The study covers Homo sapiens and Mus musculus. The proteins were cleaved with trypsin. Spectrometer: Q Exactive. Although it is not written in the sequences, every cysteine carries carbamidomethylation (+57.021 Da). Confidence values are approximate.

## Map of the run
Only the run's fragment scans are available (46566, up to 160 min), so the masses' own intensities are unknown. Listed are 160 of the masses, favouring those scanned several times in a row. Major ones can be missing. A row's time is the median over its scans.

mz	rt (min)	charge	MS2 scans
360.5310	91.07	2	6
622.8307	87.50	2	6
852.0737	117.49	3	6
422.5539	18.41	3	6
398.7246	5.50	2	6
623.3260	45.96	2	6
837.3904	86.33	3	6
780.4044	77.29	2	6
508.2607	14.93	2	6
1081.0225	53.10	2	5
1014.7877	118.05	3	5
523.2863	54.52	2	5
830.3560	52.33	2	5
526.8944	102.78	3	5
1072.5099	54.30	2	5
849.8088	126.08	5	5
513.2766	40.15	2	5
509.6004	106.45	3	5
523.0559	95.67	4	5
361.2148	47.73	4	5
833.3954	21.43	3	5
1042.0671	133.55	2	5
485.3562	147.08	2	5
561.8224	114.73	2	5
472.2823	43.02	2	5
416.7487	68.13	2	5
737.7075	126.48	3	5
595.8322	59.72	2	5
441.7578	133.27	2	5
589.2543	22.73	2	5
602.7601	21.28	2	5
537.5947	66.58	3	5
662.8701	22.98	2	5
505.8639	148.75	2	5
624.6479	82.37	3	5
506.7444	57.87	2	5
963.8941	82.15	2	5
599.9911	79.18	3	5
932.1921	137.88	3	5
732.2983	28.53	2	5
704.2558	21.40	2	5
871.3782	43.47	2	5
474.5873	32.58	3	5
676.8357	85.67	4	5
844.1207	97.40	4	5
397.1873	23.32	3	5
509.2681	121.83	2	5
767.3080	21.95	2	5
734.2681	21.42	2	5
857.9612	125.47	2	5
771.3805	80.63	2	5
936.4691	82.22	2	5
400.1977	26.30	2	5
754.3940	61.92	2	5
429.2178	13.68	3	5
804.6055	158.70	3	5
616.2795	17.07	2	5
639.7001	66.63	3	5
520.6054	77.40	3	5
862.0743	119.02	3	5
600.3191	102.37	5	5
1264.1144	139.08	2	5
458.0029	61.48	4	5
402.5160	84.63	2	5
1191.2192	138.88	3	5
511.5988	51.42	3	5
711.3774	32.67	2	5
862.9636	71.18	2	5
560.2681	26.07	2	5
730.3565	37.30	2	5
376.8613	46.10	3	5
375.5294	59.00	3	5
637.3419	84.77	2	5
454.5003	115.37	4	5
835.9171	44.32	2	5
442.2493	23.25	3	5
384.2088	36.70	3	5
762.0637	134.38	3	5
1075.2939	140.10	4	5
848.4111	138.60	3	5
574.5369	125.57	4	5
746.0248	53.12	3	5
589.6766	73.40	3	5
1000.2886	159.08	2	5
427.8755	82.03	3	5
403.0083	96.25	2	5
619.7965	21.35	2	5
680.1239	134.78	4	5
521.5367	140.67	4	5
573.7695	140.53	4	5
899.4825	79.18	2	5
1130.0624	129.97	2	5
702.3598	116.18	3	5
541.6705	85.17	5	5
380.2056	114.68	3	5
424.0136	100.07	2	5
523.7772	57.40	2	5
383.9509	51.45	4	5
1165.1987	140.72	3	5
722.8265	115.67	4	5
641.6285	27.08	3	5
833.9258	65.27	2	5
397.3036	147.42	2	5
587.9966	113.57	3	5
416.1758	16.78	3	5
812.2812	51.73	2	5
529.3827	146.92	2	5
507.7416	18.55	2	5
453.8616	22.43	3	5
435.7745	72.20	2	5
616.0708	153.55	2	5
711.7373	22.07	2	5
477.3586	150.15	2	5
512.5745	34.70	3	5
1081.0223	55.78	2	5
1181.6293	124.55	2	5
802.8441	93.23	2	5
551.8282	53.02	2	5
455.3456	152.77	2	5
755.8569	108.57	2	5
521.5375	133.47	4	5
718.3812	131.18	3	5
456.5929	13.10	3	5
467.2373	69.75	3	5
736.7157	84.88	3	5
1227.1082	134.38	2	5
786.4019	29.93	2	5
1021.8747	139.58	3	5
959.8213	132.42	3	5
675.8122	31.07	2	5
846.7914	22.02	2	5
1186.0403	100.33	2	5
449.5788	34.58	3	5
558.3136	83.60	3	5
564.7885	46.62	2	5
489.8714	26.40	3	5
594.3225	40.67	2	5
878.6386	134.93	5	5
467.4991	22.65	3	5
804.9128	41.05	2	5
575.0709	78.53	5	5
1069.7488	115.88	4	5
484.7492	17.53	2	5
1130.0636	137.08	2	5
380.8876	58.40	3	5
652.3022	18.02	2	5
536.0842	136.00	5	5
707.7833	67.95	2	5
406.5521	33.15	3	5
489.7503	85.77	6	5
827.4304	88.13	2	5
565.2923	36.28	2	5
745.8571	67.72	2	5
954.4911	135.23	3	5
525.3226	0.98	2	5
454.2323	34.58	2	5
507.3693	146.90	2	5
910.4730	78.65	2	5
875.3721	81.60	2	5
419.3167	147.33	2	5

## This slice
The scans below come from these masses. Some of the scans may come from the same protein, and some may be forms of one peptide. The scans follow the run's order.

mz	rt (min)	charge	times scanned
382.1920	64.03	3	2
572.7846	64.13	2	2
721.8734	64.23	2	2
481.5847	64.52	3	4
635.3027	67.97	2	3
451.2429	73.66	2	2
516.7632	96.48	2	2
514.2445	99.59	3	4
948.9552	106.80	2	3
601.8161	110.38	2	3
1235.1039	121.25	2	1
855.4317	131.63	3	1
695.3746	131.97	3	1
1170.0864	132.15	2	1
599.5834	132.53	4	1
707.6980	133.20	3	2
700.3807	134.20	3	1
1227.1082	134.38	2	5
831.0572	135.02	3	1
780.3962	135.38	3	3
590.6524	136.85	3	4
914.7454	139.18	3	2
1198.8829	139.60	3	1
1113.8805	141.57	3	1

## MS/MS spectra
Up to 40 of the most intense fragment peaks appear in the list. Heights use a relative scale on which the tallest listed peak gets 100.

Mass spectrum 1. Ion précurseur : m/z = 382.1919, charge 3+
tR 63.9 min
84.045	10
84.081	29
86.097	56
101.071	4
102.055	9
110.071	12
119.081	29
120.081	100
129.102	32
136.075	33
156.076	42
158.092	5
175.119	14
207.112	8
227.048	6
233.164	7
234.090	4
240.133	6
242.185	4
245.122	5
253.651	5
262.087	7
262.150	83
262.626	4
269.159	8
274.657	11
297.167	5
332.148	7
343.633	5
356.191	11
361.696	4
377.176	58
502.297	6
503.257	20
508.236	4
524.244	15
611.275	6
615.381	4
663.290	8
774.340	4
Matched peaks: imm. F (120.081), y2 (262.150), y3 (377.176), imm. L/I (86.097), imm. Y (136.075), imm. K-NH3 (84.081), y4 (524.244), y1 (175.119), imm. E-H2O (84.045), imm. E (102.055), y5 (611.275), y1-NH3 (158.092), y2-NH3 (245.122), int. KEYS (508.236), y6 (774.340), y4++ (262.626), b2 (242.185)
Ranked matches:
1. LKEYSFDSR - 0.99

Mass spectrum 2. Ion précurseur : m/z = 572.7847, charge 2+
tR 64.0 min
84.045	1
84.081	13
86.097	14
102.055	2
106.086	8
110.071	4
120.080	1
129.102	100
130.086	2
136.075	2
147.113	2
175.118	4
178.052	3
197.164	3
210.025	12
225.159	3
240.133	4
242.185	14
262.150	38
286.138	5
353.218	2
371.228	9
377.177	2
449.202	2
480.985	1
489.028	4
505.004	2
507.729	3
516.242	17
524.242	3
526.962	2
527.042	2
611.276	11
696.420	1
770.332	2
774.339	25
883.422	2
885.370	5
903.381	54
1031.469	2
The same neutral mass as scan 1, at another charge and at about the same time. The peaks in common include that scan's b2, y1, y2, y3, y4, y5 and y6.
Matched peaks: y7 (903.381), y2 (262.150), y6 (774.339), y8++ (516.242), b2 (242.185), imm. L/I (86.097), imm. K-NH3 (84.081), y5 (611.276), b3 (371.228), y7-H2O (885.370), y1 (175.118), y4 (524.242), y8-NH3++ (507.729), b2-NH3 (225.159), imm. Y (136.075), b7 (883.422), b3-H2O (353.218), y8 (1031.469), imm. E (102.055), y3 (377.177), imm. F (120.080), imm. E-H2O (84.045)
Ranked matches:
1. LKEYSFDSR - 0.99

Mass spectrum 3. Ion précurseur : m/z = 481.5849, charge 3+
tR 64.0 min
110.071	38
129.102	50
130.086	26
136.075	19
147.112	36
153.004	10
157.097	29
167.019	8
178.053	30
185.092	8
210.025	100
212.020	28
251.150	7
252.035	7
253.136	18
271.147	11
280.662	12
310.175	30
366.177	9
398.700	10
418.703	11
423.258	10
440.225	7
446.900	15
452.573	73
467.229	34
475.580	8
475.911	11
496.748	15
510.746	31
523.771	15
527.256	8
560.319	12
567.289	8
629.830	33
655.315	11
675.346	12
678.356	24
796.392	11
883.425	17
Matched peaks: y11+++ (452.573), y1-H2O (129.102), imm. H (110.071), y1 (147.112), y10++ (629.830), b9++ (510.746), y2 (310.175), a2 (157.097), y1-NH3 (130.086), y11++ (678.356), imm. Y (136.075), b8 (883.425), y4 (560.319), y5 (675.346), y4++ (280.662), b6 (655.315), prec-NH3+++ (475.911), y3 (423.258), int. LDH (366.177), b10++ (567.289), b2 (185.092), b5 (527.256), prec-H2O+++ (475.580), int. PARD (440.225), int. HI (251.150)
Ranked matches:
1. SPARDQLDHIYK - 0.99

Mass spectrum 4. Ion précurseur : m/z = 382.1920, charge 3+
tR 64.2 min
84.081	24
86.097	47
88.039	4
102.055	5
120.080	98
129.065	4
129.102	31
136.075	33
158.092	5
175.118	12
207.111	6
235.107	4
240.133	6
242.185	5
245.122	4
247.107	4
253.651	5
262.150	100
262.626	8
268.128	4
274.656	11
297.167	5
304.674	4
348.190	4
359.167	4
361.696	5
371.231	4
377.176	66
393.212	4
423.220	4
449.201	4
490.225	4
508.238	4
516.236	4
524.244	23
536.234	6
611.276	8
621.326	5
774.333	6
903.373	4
Same precursor as scan 1 and at about the same time. The peaks in common include scan 1's b2, y1, y2, y3, y4, y4++, y5 and y6.
Matched peaks: y2 (262.150), imm. F (120.080), y3 (377.176), imm. L/I (86.097), imm. Y (136.075), imm. K-NH3 (84.081), y4 (524.244), y1 (175.118), y5 (611.276), y4++ (262.626), int. SF-CO (207.111), y6 (774.333), y1-NH3 (158.092), imm. E (102.055), b2 (242.185), b5 (621.326), y3-H2O (359.167), y7 (903.373), int. SF (235.107), y2-NH3 (245.122), y8++ (516.236), int. KEYS (508.238), b3 (371.231), imm. D (88.039)
Ranked matches:
1. LKEYSFDSR - 0.99

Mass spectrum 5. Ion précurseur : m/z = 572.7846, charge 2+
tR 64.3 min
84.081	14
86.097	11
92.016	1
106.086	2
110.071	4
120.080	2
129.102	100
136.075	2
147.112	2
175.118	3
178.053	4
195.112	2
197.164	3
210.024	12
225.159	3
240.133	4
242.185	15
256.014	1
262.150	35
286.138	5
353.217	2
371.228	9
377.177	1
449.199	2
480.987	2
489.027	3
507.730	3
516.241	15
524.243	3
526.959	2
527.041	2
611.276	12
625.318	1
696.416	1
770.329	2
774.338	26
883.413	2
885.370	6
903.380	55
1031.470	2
Same precursor as scan 2 and at about the same time. Shared peaks include that scan's y2, y3, y4, y5, y6, y7, y8 and y8++.
Matched peaks: y7 (903.380), y2 (262.150), y6 (774.338), b2 (242.185), y8++ (516.241), imm. K-NH3 (84.081), y5 (611.276), imm. L/I (86.097), b3 (371.228), y7-H2O (885.370), y1 (175.118), y4 (524.243), b2-NH3 (225.159), y8-NH3++ (507.730), y8 (1031.470), b3-H2O (353.217), imm. F (120.080), imm. Y (136.075), b7 (883.413), y3 (377.177)
Ranked matches:
1. LKEYSFDSR - 0.99

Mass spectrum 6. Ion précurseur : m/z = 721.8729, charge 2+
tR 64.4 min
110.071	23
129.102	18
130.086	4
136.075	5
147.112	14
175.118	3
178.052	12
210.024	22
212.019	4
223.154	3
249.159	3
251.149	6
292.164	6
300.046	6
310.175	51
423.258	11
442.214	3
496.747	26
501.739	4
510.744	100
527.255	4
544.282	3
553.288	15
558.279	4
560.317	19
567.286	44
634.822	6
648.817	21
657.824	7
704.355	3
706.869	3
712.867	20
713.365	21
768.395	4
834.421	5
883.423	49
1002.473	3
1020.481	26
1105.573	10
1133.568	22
Same neutral mass as scan 3, at another charge and at about the same time. Shared peaks include that scan's b5, b8, b9++, b10++, y1, y2, y3 and y4.
Matched peaks: b9++ (510.744), y2 (310.175), b8 (883.423), b10++ (567.286), b9 (1020.481), imm. H (110.071), b10 (1133.568), b11++ (648.817), prec-H2O++ iso1 (713.365), prec-H2O++ (712.867), y4 (560.317), y1-H2O (129.102), y1 (147.112), y3 (423.258), a10 (1105.573), y2-H2O (292.164), int. HI (251.149), imm. Y (136.075), b9-H2O++ (501.739), b5 (527.255), y1-NH3 (130.086), b7 (768.395), b10-H2O++ (558.279), b9-H2O (1002.473), int. HI-CO (223.154), b8++ (442.214)
Ranked matches:
1. SPARDQLDHIYK - 0.99

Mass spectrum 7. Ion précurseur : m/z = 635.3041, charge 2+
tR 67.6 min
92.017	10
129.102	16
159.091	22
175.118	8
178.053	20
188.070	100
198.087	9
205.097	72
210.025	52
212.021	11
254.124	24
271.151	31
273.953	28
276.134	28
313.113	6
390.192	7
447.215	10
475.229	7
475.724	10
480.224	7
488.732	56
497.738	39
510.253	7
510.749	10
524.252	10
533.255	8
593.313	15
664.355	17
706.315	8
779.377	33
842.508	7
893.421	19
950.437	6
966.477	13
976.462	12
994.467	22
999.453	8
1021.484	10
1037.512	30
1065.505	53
Matched peaks: y1 (205.097), b10-H2O++ (488.732), b11 (1065.505), b10++ (497.738), b8 (779.377), b2 (271.151), a11 (1037.512), y2 (276.134), b2-NH3 (254.124), imm. W (159.091), b10 (994.467), b9 (893.421), b7 (664.355), b6 (593.313), a10 (966.477), b10-H2O (976.462), b11-H2O++ (524.252), b9++ (447.215), y10 (999.453), b11++ (533.255), b8++ (390.192)
Ranked matches:
1. NRPPGAADNTAW - 0.99

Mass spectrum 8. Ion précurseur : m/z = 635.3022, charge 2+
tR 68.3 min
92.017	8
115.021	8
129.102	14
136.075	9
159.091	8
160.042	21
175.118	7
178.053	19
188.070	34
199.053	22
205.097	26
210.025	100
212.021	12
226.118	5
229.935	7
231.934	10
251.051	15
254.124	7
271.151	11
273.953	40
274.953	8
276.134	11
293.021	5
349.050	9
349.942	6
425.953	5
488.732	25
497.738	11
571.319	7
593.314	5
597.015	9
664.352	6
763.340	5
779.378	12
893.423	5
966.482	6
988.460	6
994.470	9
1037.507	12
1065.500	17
The same precursor as scan 7. Shared peaks include that scan's b7, b8, b9, b10, b10++, b11, y1 and y2.
Matched peaks: y1 (205.097), b10-H2O++ (488.732), b11 (1065.500), a11 (1037.507), b8 (779.378), b2 (271.151), b10++ (497.738), y2 (276.134), b10 (994.470), imm. W (159.091), b2-NH3 (254.124), b7 (664.352), b9 (893.423), b6 (593.314), int. PGA (226.118)
Ranked matches:
1. NRPPGAADNTAW - 0.99

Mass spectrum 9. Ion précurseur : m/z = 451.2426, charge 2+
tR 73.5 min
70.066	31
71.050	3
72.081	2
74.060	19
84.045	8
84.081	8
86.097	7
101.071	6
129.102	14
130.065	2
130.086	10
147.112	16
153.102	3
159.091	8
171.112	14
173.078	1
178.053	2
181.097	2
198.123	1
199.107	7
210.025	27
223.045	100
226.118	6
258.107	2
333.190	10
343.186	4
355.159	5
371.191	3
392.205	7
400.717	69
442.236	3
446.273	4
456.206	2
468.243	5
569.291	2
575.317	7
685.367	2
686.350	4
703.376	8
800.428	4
Matched peaks: y6++ (400.717), imm. P (70.066), a1 (74.060), y1 (147.112), a2 (171.112), y1-H2O (129.102), y2 (333.190), y1-NH3 (130.086), imm. K-NH3 (84.081), imm. E-H2O (84.045), imm. W (159.091), y5 (703.376), y6-NH3++ (392.205), y4 (575.317), b2 (199.107), imm. L/I (86.097), int. PQ (226.118), imm. Q (101.071), int. PQEL (468.243), int. PQE (355.159), y5-NH3 (686.350), y6 (800.428), y3 (446.273), y5-H2O++ (343.186), prec-H2O++ (442.236), int. QEL (371.191), b4 (456.206), b2-H2O (181.097), y5-H2O (685.367), b5 (569.291), int. QE (258.107), int. PQ-CO (198.123)
Ranked matches:
1. TPQELWK - 0.99

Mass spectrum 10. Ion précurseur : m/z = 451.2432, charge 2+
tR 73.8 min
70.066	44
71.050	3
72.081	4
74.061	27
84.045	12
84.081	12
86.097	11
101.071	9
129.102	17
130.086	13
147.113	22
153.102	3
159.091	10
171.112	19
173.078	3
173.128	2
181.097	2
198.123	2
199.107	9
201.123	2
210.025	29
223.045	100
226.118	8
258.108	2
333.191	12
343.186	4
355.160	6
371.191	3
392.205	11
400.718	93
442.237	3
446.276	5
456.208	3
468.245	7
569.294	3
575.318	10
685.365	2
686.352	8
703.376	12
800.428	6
The same precursor as scan 9 and at about the same time. Recurring here: scan 9's b5, y1, y2, y3, y4, y5, y6 and y6++.
Matched peaks: y6++ (400.718), imm. P (70.066), a1 (74.061), y1 (147.113), a2 (171.112), y1-H2O (129.102), y1-NH3 (130.086), imm. E-H2O (84.045), y5 (703.376), y2 (333.191), imm. K-NH3 (84.081), y6-NH3++ (392.205), imm. L/I (86.097), imm. W (159.091), y4 (575.318), b2 (199.107), imm. Q (101.071), int. PQ (226.118), y5-NH3 (686.352), int. PQEL (468.245), y6 (800.428), int. PQE (355.160), y3 (446.276), y5-H2O++ (343.186), b4 (456.208), prec-H2O++ (442.237), int. QEL (371.191), b5 (569.294), int. QE (258.108), int. PQ-CO (198.123), y5-H2O (685.365), b2-H2O (181.097)
Ranked matches:
1. TPQELWK - 0.99

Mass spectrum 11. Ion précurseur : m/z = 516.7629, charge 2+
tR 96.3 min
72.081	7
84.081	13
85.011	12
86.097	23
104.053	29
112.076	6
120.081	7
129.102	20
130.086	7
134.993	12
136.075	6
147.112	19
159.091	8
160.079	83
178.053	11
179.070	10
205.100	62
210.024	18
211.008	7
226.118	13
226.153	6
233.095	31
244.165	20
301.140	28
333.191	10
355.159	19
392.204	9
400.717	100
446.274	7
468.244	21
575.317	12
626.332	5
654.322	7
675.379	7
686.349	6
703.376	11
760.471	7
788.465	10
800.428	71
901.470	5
Relative to scan 10, this peptide measures about 131.04 Da heavier. Shared peaks include scan 10's y1, y2, y3, y4, y5, y6 and y6++.
Matched peaks: y6++ (400.717), y6 (800.428), a2 (205.100), b2 (233.095), imm. M (104.053), imm. L/I (86.097), int. PQEL (468.244), y1-H2O (129.102), int. PQE (355.159), y1 (147.112), imm. K-NH3 (84.081), int. PQ (226.118), y4 (575.317), y5 (703.376), y2 (333.191), y6-NH3++ (392.204), imm. W (159.091), int. PQELW (654.322), y1-NH3 (130.086), y3 (446.274), y5-NH3 (686.349), y7 (901.470)
Ranked matches:
1. MTPQELWK - 0.99

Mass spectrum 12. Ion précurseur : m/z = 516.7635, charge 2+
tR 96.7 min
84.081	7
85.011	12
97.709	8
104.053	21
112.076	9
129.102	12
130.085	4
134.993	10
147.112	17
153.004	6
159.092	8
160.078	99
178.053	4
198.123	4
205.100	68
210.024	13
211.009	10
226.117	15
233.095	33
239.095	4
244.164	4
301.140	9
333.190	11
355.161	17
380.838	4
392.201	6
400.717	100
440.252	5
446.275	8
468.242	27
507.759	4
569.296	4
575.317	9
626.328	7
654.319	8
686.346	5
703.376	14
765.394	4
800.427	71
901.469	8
Same precursor as scan 11 and at about the same time. Shared peaks include that scan's y1, y2, y3, y4, y5, y6, y6++ and y7.
Matched peaks: y6++ (400.717), y6 (800.427), a2 (205.100), b2 (233.095), int. PQEL (468.242), imm. M (104.053), y1 (147.112), int. PQE (355.161), int. PQ (226.117), y5 (703.376), y1-H2O (129.102), y2 (333.190), y4 (575.317), y3 (446.275), imm. W (159.092), int. PQELW (654.319), y7 (901.469), imm. K-NH3 (84.081), y6-NH3++ (392.201), y5-NH3 (686.346), y1-NH3 (130.085), int. PQ-CO (198.123), prec-H2O++ (507.759)
Ranked matches:
1. MTPQELWK - 0.99

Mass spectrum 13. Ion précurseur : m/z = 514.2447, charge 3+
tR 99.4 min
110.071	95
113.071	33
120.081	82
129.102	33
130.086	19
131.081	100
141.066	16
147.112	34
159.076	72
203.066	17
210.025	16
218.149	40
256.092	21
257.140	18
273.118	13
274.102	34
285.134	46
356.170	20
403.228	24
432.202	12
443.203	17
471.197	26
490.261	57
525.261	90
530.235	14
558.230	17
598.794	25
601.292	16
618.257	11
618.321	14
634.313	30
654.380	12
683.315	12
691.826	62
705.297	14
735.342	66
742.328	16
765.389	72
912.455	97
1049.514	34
Matched peaks: a2 (131.081), y8 (912.455), imm. H (110.071), y9++ (525.261), imm. F (120.081), b2 (159.076), y7 (765.389), y13++ (735.342), y12++ (691.826), y5 (490.261), int. FH (285.134), y2 (218.149), b3 (274.102), y9 (1049.514), y1 (147.112), y1-H2O (129.102), y11++ (634.313), int. DAFH (471.197), y10++ (598.794), y4 (403.228), b3-H2O (256.092), int. AFH (356.170), y1-NH3 (130.086), int. FH-CO (257.140), int. SD (203.066), y6-NH3 (601.292), b2-H2O (141.066), y6 (618.321), int. QSG (273.118), int. FHF (432.202), y12-NH3++ (683.315)
Ranked matches:
1. ASDAFHFFQSGQAK - 0.99

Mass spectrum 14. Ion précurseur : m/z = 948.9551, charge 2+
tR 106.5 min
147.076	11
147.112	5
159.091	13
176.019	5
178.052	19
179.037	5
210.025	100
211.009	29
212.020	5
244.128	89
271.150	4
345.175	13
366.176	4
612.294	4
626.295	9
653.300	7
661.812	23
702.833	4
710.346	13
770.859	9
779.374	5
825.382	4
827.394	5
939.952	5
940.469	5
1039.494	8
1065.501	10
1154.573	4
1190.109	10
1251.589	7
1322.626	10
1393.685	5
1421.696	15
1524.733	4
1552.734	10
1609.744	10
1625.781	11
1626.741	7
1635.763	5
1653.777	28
Relative to scan 7, the neutral mass is about 627.30 Da heavier. Recurring here: scan 7's b2, b8 and b11. Shifted by that mass: scan 7's y10 to 1626.741 (y16 here).
Matched peaks: y2 (244.128), b16 (1653.777), b13++ (661.812), b14 (1421.696), imm. W (159.091), y3 (345.175), y1 (147.076), a16 (1625.781), b11 (1065.501), b13 (1322.626), y16-NH3 (1609.744), b15 (1552.734), b12++ (626.295), b12 (1251.589), b13-NH3++ (653.300), y16 (1626.741), a14 (1393.685), prec-H2O++ (939.952), b16++ (827.394), b16-H2O (1635.763), b8 (779.374), a15 (1524.733), b14-NH3++ (702.833), b2 (271.150)
Ranked matches:
1. NRPPGAADNTAWAVMTPQ - 0.99

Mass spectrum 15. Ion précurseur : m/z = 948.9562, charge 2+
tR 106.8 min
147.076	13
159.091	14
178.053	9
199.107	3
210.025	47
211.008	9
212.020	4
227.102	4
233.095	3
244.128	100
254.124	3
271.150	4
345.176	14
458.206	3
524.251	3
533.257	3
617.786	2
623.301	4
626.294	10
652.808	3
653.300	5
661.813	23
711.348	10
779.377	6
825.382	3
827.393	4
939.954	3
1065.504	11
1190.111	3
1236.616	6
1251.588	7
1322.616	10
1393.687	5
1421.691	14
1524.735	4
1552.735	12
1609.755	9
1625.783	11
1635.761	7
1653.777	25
The same precursor as scan 14 and at about the same time. Shared peaks include scan 14's b13++, b14, b15, b16, b16++, y1, y2 and y3.
Matched peaks: y2 (244.128), b16 (1653.777), b13++ (661.813), y3 (345.176), b14 (1421.691), imm. W (159.091), y1 (147.076), b15 (1552.735), a16 (1625.783), b11 (1065.504), b14++ (711.348), b13 (1322.616), b12++ (626.294), b16-H2O (1635.761), b12 (1251.588), b8 (779.377), a14 (1393.687), b13-NH3++ (653.300), y2-NH3 (227.102), b16++ (827.393), b2 (271.150), a15 (1524.735), b13-H2O++ (652.808), prec-H2O++ (939.954), int. MT (233.095), b11++ (533.257), b11-H2O++ (524.251), y4-H2O (458.206), int. TP (199.107), b2-NH3 (254.124), b12-NH3++ (617.786)
Ranked matches:
1. NRPPGAADNTAWAVMTPQ - 0.99

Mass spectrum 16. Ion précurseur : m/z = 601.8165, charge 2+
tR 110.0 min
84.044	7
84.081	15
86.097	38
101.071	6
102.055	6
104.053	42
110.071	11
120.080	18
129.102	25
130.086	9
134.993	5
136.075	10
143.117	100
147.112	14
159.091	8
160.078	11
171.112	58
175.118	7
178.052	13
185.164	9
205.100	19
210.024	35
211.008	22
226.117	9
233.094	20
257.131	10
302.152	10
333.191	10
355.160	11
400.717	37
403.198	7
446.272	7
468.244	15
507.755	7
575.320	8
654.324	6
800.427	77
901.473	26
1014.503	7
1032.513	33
Compared with scan 12, the neutral mass is about 170.11 Da heavier. Shared peaks include that scan's y1, y2, y3, y4, y6, y6++ and y7. Shifted by that mass: that scan's b2 to 403.198 (b4 here).
Matched peaks: a2 (143.117), y6 (800.427), b2 (171.112), imm. M (104.053), imm. L/I (86.097), y6++ (400.717), y8 (1032.513), y7 (901.473), y1-H2O (129.102), int. MT (233.094), int. MT-CO (205.100), int. PQEL (468.244), imm. K-NH3 (84.081), y1 (147.112), int. PQE (355.160), b3 (302.152), y2 (333.191), int. PQ (226.117), y1-NH3 (130.086), imm. W (159.091), y4 (575.320), imm. E-H2O (84.044), b4 (403.198), y8-H2O (1014.503), y3 (446.272), y8-H2O++ (507.755), imm. Q (101.071), imm. E (102.055), int. PQELW (654.324)
Ranked matches:
1. AVMTPQELWK - 0.99

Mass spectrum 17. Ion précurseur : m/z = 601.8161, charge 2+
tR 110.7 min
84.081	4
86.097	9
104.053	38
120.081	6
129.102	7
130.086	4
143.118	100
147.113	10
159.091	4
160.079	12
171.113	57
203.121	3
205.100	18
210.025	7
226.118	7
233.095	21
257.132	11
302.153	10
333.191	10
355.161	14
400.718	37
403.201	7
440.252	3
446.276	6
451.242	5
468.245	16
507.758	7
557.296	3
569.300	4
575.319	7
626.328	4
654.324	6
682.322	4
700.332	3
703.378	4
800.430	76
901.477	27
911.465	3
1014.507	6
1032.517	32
The same precursor as scan 16. Shared peaks include scan 16's y1, y2, y3, y4, y6, y6++, y7 and y8.
Matched peaks: a2 (143.118), y6 (800.430), b2 (171.113), imm. M (104.053), y6++ (400.718), y8 (1032.517), y7 (901.477), int. MT (233.095), int. MT-CO (205.100), int. PQEL (468.245), int. PQE (355.161), b3 (302.153), y1 (147.113), y2 (333.191), imm. L/I (86.097), y4 (575.319), int. PQ (226.118), y8-H2O++ (507.758), y1-H2O (129.102), b4 (403.201), y3 (446.276), int. PQELW (654.324), y8-H2O (1014.507), y7++ (451.242), y1-NH3 (130.086), imm. K-NH3 (84.081), imm. W (159.091), y5 (703.378), y9-H2O++ (557.296)
Ranked matches:
1. AVMTPQELWK - 0.99

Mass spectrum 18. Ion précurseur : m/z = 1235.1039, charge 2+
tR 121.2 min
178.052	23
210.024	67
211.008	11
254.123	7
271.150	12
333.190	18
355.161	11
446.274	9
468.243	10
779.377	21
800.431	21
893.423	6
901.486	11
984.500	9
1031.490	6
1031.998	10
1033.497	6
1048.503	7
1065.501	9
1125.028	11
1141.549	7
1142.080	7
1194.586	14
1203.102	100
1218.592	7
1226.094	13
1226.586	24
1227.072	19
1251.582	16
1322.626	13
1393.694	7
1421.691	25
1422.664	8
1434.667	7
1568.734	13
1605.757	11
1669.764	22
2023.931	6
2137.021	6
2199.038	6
Against scan 15, this peptide measures about 572.30 Da heavier. Shared peaks include that scan's b2, b8, b11, b12, b13 and b14.
Matched peaks: prec-CH4SO++ (1203.102), b14 (1421.691), prec-NH3++ (1226.586), b16 (1669.764), y6 (800.431), b8 (779.377), y2 (333.190), b12 (1251.582), b15 (1568.734), b13 (1322.626), prec-H2O++ (1226.094), b2 (271.150), y7 (901.486), int. PQE (355.161), int. PQEL (468.243), b11 (1065.501), y3 (446.274), b2-NH3 (254.123), y8 (1048.503), a14 (1393.694), y8-NH3 (1031.490), b19 (2023.931), b9 (893.423), b20 (2137.021), y20 (2199.038)
Ranked matches:
1. NRPPGAADNTAWAVM[Oxidation]TPQELWK - 0.99

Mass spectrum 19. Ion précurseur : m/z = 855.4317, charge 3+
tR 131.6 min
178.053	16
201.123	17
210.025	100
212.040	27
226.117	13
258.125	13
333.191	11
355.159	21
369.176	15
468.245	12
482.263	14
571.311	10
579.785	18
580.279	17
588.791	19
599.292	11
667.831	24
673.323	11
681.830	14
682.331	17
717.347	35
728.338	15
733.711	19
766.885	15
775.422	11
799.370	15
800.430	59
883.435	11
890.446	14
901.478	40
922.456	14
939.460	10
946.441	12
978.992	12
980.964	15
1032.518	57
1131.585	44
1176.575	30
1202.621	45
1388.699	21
Matched peaks: y6 (800.430), y8 (1032.518), y10 (1202.621), y9 (1131.585), y7 (901.478), b14++ (717.347), b12 (1176.575), int. PQE (355.159), y11 (1388.699), b12++ (588.791), b12-H2O++ (579.785), b13++ iso1 (682.331), b12-NH3++ (580.279), b15++ (766.885), b13++ (681.830), b18-H2O++ (922.456), b9 (890.446), b2 (226.117), int. AW (258.125), int. PQEL (468.245), b13-NH3++ (673.323), y2 (333.191), b8 (775.422)
Ranked matches:
1. KN[Ammonia-loss]RPPGAADNTAWAVMTPQELWK - 0.30

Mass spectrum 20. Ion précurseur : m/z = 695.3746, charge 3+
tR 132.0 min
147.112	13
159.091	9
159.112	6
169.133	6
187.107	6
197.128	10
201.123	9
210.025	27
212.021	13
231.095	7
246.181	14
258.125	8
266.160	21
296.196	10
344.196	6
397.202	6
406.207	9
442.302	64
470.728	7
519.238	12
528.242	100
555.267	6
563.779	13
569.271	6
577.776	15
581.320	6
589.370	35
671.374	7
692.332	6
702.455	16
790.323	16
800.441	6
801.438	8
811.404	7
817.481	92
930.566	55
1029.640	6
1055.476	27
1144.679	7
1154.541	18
Matched peaks: b9++ (528.242), y7 (817.481), y4 (442.302), y8 (930.566), y5 (589.370), b9 (1055.476), b2 (266.160), b10 (1154.541), y6 (702.455), b10++ (577.776), y2 (246.181), y1 (147.112), b9-H2O++ (519.238), int. PVV (296.196), int. PV (197.128), b7++ (406.207), b8++ (470.728), b7 (811.404), b5 (581.320), y9 (1029.640), b7-H2O++ (397.202), int. PV-CO (169.133), int. FPV (344.196)
Ranked matches:
1. HKPAFTEEDVLN[Deamidated]IFPVVK - 0.99

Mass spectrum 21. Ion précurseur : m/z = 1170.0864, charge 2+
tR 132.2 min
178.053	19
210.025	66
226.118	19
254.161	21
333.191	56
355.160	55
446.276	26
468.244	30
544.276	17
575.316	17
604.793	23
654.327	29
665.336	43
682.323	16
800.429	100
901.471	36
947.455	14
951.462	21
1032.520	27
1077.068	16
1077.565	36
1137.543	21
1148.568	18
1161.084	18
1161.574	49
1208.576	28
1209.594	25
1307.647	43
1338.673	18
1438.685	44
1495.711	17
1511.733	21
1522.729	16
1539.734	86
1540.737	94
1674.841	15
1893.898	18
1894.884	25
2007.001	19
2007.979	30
Compared with scan 16, this peptide measures about 1136.54 Da heavier. The peaks in common include that scan's y2, y3, y4, y6, y7 and y8. Moved by the same mass: scan 16's b2 to 1307.647 (b13 here), b3 to 1438.685 (b14 here), b4 to 1539.734 (b15 here).
Matched peaks: y6 (800.429), b15 iso1 (1540.737), b15 (1539.734), y2 (333.191), int. PQE (355.160), prec-NH3++ (1161.574), b14 (1438.685), b13 (1307.647), b7 (665.336), y7 (901.471), int. PQEL (468.244), b13++ (654.327), b12 (1208.576), y8 (1032.520), y3 (446.276), b12++ (604.793), b11 (1137.543), b2 (254.161), b10 (951.462), a15 (1511.733), int. PQ (226.118), prec-H2O++ (1161.084), b18 (1893.898), y4 (575.316), y14 (1674.841), b18++ (947.455)
Ranked matches:
1. RPPGAADNTAWAVMTPQELWK - 0.99

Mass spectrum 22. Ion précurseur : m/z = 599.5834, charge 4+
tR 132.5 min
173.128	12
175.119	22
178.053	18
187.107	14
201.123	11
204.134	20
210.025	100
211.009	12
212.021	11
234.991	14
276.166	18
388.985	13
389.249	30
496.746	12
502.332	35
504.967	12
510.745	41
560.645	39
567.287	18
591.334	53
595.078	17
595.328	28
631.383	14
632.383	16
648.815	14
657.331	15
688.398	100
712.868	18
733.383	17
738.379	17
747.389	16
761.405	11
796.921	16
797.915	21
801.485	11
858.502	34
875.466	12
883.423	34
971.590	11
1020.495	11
Relative to scan 3, this peptide measures about 952.57 Da heavier. Shared peaks include scan 3's b8, b9++ and b10++.
Matched peaks: y6 (688.398), b9++ (510.745), y4 (502.332), b8 (883.423), y8 (858.502), y3 (389.249), prec-NH3++++ (595.328), y1 (175.119), b14++ (797.915), b12++ (712.868), y2 (276.166), b10++ (567.287), prec-H2O++++ (595.078), b11++ (648.815), y5 (631.383), y13+++ (504.967), y7 (801.485), b9 (1020.495), y9 (971.590)
Ranked matches:
1. SPARDQLDHIYKIGIGELITR - 0.99

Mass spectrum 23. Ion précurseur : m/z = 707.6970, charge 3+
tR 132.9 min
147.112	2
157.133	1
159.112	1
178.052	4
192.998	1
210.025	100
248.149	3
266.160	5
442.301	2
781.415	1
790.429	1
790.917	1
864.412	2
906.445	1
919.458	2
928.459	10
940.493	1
Matched peaks: y16++ (928.459), b2 (266.160), b2-H2O (248.149), y16-H2O++ (919.458), y4 (442.301), y1 (147.112)
Ranked matches:
1. HKPAFTEEDVLNIFPVVK plus a calcium ion in place of two protons (+37.947 Da), site not determined - 0.40

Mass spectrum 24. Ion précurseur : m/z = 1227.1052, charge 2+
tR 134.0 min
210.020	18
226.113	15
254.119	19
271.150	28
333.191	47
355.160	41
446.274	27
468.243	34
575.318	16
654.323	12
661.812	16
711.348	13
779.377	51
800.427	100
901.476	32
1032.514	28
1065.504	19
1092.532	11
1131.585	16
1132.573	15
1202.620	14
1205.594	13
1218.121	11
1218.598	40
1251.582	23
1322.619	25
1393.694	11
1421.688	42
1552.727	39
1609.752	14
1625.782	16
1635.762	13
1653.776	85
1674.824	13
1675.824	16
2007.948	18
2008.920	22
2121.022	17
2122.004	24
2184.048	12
Against scan 18, the neutral mass is about 16.00 Da lighter. The peaks in common include that scan's b11, b12, b13, b14, y2, y3, y6 and y7. Shifted by that mass: scan 18's b15 to 1552.727, b16 to 1653.776, b20 to 2121.022, y8 to 1032.514.
Matched peaks: y6 (800.427), b16 (1653.776), b8 (779.377), y2 (333.191), b14 (1421.688), int. PQE (355.160), prec-NH3++ (1218.598), b15 (1552.727), int. PQEL (468.243), y7 (901.476), b2 (271.150), y8 (1032.514), y3 (446.274), b13 (1322.619), b12 (1251.582), b11 (1065.504), b20 (2121.022), b13++ (661.812), y9 (1131.585), y14 iso1 (1675.824), y4 (575.318), a16 (1625.782), y10 (1202.620), y14 (1674.824), b16-H2O (1635.762), b14++ (711.348), int. PQELW (654.323), a14 (1393.694)
Ranked matches:
1. NRPPGAADNTAWAVMTPQELWK - 0.99

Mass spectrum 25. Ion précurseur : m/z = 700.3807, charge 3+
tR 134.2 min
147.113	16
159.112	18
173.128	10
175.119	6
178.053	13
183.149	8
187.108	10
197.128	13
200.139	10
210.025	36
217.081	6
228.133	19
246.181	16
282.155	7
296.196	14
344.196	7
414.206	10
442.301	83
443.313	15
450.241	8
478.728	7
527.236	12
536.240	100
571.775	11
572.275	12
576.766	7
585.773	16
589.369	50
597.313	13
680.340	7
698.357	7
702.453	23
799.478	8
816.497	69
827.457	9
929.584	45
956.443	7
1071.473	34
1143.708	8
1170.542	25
Relative to scan 20, the neutral mass is about 15.02 Da heavier. Recurring here: that scan's y1, y2, y4, y5 and y6.
Matched peaks: b9++ (536.240), y4 (442.301), y7 (816.497), y5 (589.369), y8 (929.584), b9 (1071.473), b10 (1170.542), y6 (702.453), int. LN (228.133), y2 (246.181), y1 (147.113), b10++ (585.773), int. PVV (296.196), b5 (597.313), int. PV (197.128), b9-H2O++ (527.236), y3++ (173.128), b7++ (414.206), int. LN-CO (200.139), b4 (450.241), b8++ (478.728), b10-H2O++ (576.766), b6 (698.357), int. FPV (344.196), b2 (282.155), b8 (956.443)
Ranked matches:
1. H[Oxidation]KPAFTEEDVLNIFPVVK - 0.65

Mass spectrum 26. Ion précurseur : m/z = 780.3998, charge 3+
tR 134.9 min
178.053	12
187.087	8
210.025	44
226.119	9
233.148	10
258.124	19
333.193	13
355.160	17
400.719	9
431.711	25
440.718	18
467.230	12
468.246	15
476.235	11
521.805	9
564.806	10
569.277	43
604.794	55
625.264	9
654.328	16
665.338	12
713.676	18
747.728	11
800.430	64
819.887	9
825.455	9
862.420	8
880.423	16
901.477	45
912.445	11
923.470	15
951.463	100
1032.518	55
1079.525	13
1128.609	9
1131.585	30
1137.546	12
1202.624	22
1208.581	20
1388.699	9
The same neutral mass as scan 21, in a different charge state, but 3 min later. Shared peaks include that scan's b11, b12, b12++, b13++, y2, y6, y7 and y8.
Matched peaks: b10 (951.463), y6 (800.430), b12++ (604.794), y8 (1032.518), y7 (901.477), b11++ (569.277), y9 (1131.585), b9-H2O++ (431.711), y10 (1202.624), b12 (1208.581), int. AW (258.124), b9++ (440.718), int. PQE (355.160), b13++ (654.328), b9 (880.423), int. PQEL (468.246), a10 (923.470), y2 (333.193), b7 (665.338), b10-H2O++ (467.230), b11 (1137.546), b10++ (476.235), int. PQ (226.119), y6++ (400.719), y11 (1388.699), b9-H2O (862.420)
Ranked matches:
1. RPPGAADNTAWAVMTPQELWK - 0.90

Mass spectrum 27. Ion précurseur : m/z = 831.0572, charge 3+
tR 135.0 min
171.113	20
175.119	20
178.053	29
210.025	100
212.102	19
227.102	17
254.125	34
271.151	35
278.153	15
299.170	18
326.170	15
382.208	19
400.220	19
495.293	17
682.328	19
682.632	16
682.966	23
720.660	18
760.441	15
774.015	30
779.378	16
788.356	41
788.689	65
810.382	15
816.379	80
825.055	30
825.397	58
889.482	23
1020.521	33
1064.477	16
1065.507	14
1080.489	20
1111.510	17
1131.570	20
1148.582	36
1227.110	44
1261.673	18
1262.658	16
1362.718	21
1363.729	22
Matched peaks: no assignments
Ranked matches: none found

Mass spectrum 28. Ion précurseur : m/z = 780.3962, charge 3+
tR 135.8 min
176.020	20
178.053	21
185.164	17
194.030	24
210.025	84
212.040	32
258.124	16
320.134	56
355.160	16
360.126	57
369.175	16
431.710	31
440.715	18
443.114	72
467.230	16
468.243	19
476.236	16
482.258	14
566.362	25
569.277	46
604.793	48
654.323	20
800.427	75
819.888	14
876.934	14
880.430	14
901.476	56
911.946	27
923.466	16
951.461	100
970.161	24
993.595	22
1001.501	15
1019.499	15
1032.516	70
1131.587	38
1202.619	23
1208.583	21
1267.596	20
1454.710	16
Same neutral mass as scan 21, at another charge, but 4 min later. Shared peaks include scan 21's b10, b12, b12++, b13++, y6, y7 and y8.
Matched peaks: b10 (951.461), y6 (800.427), y8 (1032.516), y7 (901.476), b12++ (604.793), b11++ (569.277), y9 (1131.587), b9-H2O++ (431.710), y10 (1202.619), b12 (1208.583), b13++ (654.323), int. PQEL (468.243), b9++ (440.715), b10-H2O++ (467.230), b10++ (476.236), int. AW (258.124), int. PQE (355.160), a10 (923.466), b9 (880.430)
Ranked matches:
1. RPPGAADNTAWAVMTPQELWK - 0.90

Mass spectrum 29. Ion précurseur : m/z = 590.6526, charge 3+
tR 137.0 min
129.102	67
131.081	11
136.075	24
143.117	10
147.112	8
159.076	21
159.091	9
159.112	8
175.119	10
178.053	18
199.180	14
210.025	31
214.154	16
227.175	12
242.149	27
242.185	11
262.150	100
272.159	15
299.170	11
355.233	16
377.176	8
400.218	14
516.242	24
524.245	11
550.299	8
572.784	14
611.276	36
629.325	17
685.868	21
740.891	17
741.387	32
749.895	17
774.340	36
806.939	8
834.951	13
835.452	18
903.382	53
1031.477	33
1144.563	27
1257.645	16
Compared with scan 2, this peptide measures about 625.38 Da heavier. Recurring here: scan 2's y2, y3, y4, y5, y6, y7, y8 and y8++.
Matched peaks: y2 (262.150), y7 (903.382), y5 (611.276), y6 (774.340), y8 (1031.477), y12-NH3++ (741.387), int. IQ (242.149), y9 (1144.563), y8++ (516.242), imm. Y (136.075), b2 (159.076), y11++ (685.868), y14++ iso1 (835.452), y12++ (749.895), y12-H2O++ (740.891), y10++ (629.325), int. IQ-CO (214.154), int. IQI (355.233), y10 (1257.645), b3 (272.159), b4 (400.218), int. IL-CO (199.180), y9++ (572.784), y14++ (834.951), int. IL (227.175), a2 (131.081), y4 (524.245), int. LK (242.185), int. GIQ (299.170), y1 (175.119), y3 (377.176)
Ranked matches:
1. TGIQILLKEYSFDSR - 0.99

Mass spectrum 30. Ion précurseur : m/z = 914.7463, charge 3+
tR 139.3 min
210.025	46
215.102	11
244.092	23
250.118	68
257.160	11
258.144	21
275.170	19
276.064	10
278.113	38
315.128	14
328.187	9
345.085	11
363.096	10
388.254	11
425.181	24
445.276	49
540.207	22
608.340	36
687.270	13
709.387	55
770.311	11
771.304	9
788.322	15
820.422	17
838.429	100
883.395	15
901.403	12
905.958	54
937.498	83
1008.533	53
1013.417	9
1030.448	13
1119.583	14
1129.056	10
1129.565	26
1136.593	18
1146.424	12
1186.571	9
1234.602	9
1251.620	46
Matched peaks: y7 (838.429), y8 (937.498), a2 (250.118), y6 (709.387), y9 (1008.533), y4 (445.276), y11 (1251.620), b2 (278.113), y5 (608.340), b3 (425.181), int. DQ (244.092), b4 (540.207), y2-NH3 (258.144), y2 (275.170), y10 (1136.593), y7-H2O (820.422), b6 (788.322), b7-H2O (883.395), int. DQA (315.128), b8 (1030.448), b5 (687.270), b7 (901.403), int. VD (215.102), y3 (388.254), int. CDS-H2O (345.085), b6-H2O (770.311), y2-H2O (257.160), int. CD (276.064), int. CDS (363.096), y11-NH3 (1234.602), b8-NH3 (1013.417)
Ranked matches:
1. NYFDFTLECDSVDQAVETYGLQK - 0.99

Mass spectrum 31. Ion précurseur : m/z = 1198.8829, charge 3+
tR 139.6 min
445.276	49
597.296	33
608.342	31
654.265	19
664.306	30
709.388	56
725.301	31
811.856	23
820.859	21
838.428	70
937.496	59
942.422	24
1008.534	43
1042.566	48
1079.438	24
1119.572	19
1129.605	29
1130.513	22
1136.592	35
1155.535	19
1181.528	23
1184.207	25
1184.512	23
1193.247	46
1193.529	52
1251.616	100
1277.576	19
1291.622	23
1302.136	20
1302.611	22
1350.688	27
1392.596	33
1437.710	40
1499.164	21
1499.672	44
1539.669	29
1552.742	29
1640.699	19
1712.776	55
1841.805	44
Compared with scan 30, the neutral mass is about 852.41 Da heavier. Shared peaks include that scan's y4, y5, y6, y7, y8, y9, y10 and y11. Shifted by that mass: scan 30's b2 to 1130.513 (b9 here), b3 to 1277.576 (b10 here), b4 to 1392.596 (b11 here), b5 to 1539.669 (b12 here), b6 to 1640.699 (b13 here).
Matched peaks: y11 (1251.616), y7 (838.428), y8 (937.496), y6 (709.388), y15 (1712.776), y4 (445.276), y16 (1841.805), y9 (1008.534), y13 (1437.710), y10 (1136.592), b11 (1392.596), y5 (608.342), b6 (725.301), b12 (1539.669), y14 (1552.742), y12 (1350.688), b13-H2O++ (811.856), b9 (1130.513), b13++ (820.859), b10 (1277.576), b5 (654.265), b13 (1640.699), y10-NH3 (1119.572)
Ranked matches:
1. NICHEAKNYFDFTLECDSVDQAVETYGLQK - 0.99

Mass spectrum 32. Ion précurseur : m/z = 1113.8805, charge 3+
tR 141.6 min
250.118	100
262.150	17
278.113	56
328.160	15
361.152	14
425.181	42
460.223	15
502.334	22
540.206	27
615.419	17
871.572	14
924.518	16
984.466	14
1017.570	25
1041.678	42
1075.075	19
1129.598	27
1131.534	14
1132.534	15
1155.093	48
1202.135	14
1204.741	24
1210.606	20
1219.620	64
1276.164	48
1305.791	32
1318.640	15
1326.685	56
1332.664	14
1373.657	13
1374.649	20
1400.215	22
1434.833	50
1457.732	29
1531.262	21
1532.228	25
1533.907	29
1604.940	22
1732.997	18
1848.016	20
Matched peaks: a2 (250.118), y21++ (1219.620), b2 (278.113), y23++ (1326.685), y12 (1434.833), y22++ (1276.164), y20++ (1155.093), b3 (425.181), y9 (1041.678), y11 (1305.791), y25++ (1457.732), y13 (1533.907), b4 (540.206), y18++ (1017.570), y10 (1204.741), y4 (502.334), y24++ (1400.215), y14 (1604.940), y26++ (1531.262), y16 (1848.016), y21-H2O++ (1210.606), y19++ (1075.075), y15 (1732.997), y5 (615.419), y16++ (924.518), y7 (871.572)
Ranked matches:
1. NYFDFTLECDSVDQAVETYGLQKITLLR selected as M+1 - 0.99

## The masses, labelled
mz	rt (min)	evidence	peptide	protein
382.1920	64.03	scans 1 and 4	LKEYSFDSR	Cluh
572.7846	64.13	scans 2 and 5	LKEYSFDSR	Cluh
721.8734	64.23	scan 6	SPARDQLDHIYK	Cluh
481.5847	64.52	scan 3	SPARDQLDHIYK	Cluh
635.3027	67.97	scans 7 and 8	NRPPGAADNTAW	Cluh
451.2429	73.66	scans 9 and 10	TPQELWK	Cluh
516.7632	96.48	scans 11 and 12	MTPQELWK	Cluh
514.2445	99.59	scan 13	ASDAFHFFQSGQAK	Cluh
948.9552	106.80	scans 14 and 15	NRPPGAADNTAWAVMTPQ	Cluh
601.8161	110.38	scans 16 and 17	AVMTPQELWK	Cluh
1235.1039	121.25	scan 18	NRPPGAADNTAWAVM[Oxidation]TPQELWK	Cluh
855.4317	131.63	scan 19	KN[Ammonia-loss]RPPGAADNTAWAVMTPQELWK (only a guess)	Cluh, if the peptide is right
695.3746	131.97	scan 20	HKPAFTEEDVLN[Deamidated]IFPVVK	Cluh
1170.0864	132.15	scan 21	RPPGAADNTAWAVMTPQELWK	Cluh
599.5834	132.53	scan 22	SPARDQLDHIYKIGIGELITR	Cluh
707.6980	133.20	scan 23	HKPAFTEEDVLNIFPVVK plus a calcium ion in place of two protons (+37.947 Da), site not determined (only a guess)	Cluh, if the peptide is right
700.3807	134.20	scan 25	H[Oxidation]KPAFTEEDVLNIFPVVK (uncertain)	Cluh, if the peptide is right
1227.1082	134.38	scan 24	NRPPGAADNTAWAVMTPQELWK	Cluh
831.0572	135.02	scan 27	unknown	-
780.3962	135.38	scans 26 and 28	RPPGAADNTAWAVMTPQELWK	Cluh
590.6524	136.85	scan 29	TGIQILLKEYSFDSR	Cluh
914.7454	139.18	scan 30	NYFDFTLECDSVDQAVETYGLQK	Cluh
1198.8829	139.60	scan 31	NICHEAKNYFDFTLECDSVDQAVETYGLQK	Cluh
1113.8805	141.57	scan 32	NYFDFTLECDSVDQAVETYGLQKITLLR selected as M+1	Cluh

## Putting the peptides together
- Scans 1, 2, 3, 4, 5, 6, 7, 8, 9, 10, 11, 12, 13, 14, 15, 16, 17, 18, 20, 21, 22, 24, 26, 28, 29, 30, 31 and 32: 16 peptides of Clustered mitochondria protein homolog (Cluh, Q5SW19, Mus musculus). These scans cover residues 801-821, 877-933, 939-971 and 977-990 of its 1315 residues. Scans 19, 23 and 25 may belong here too.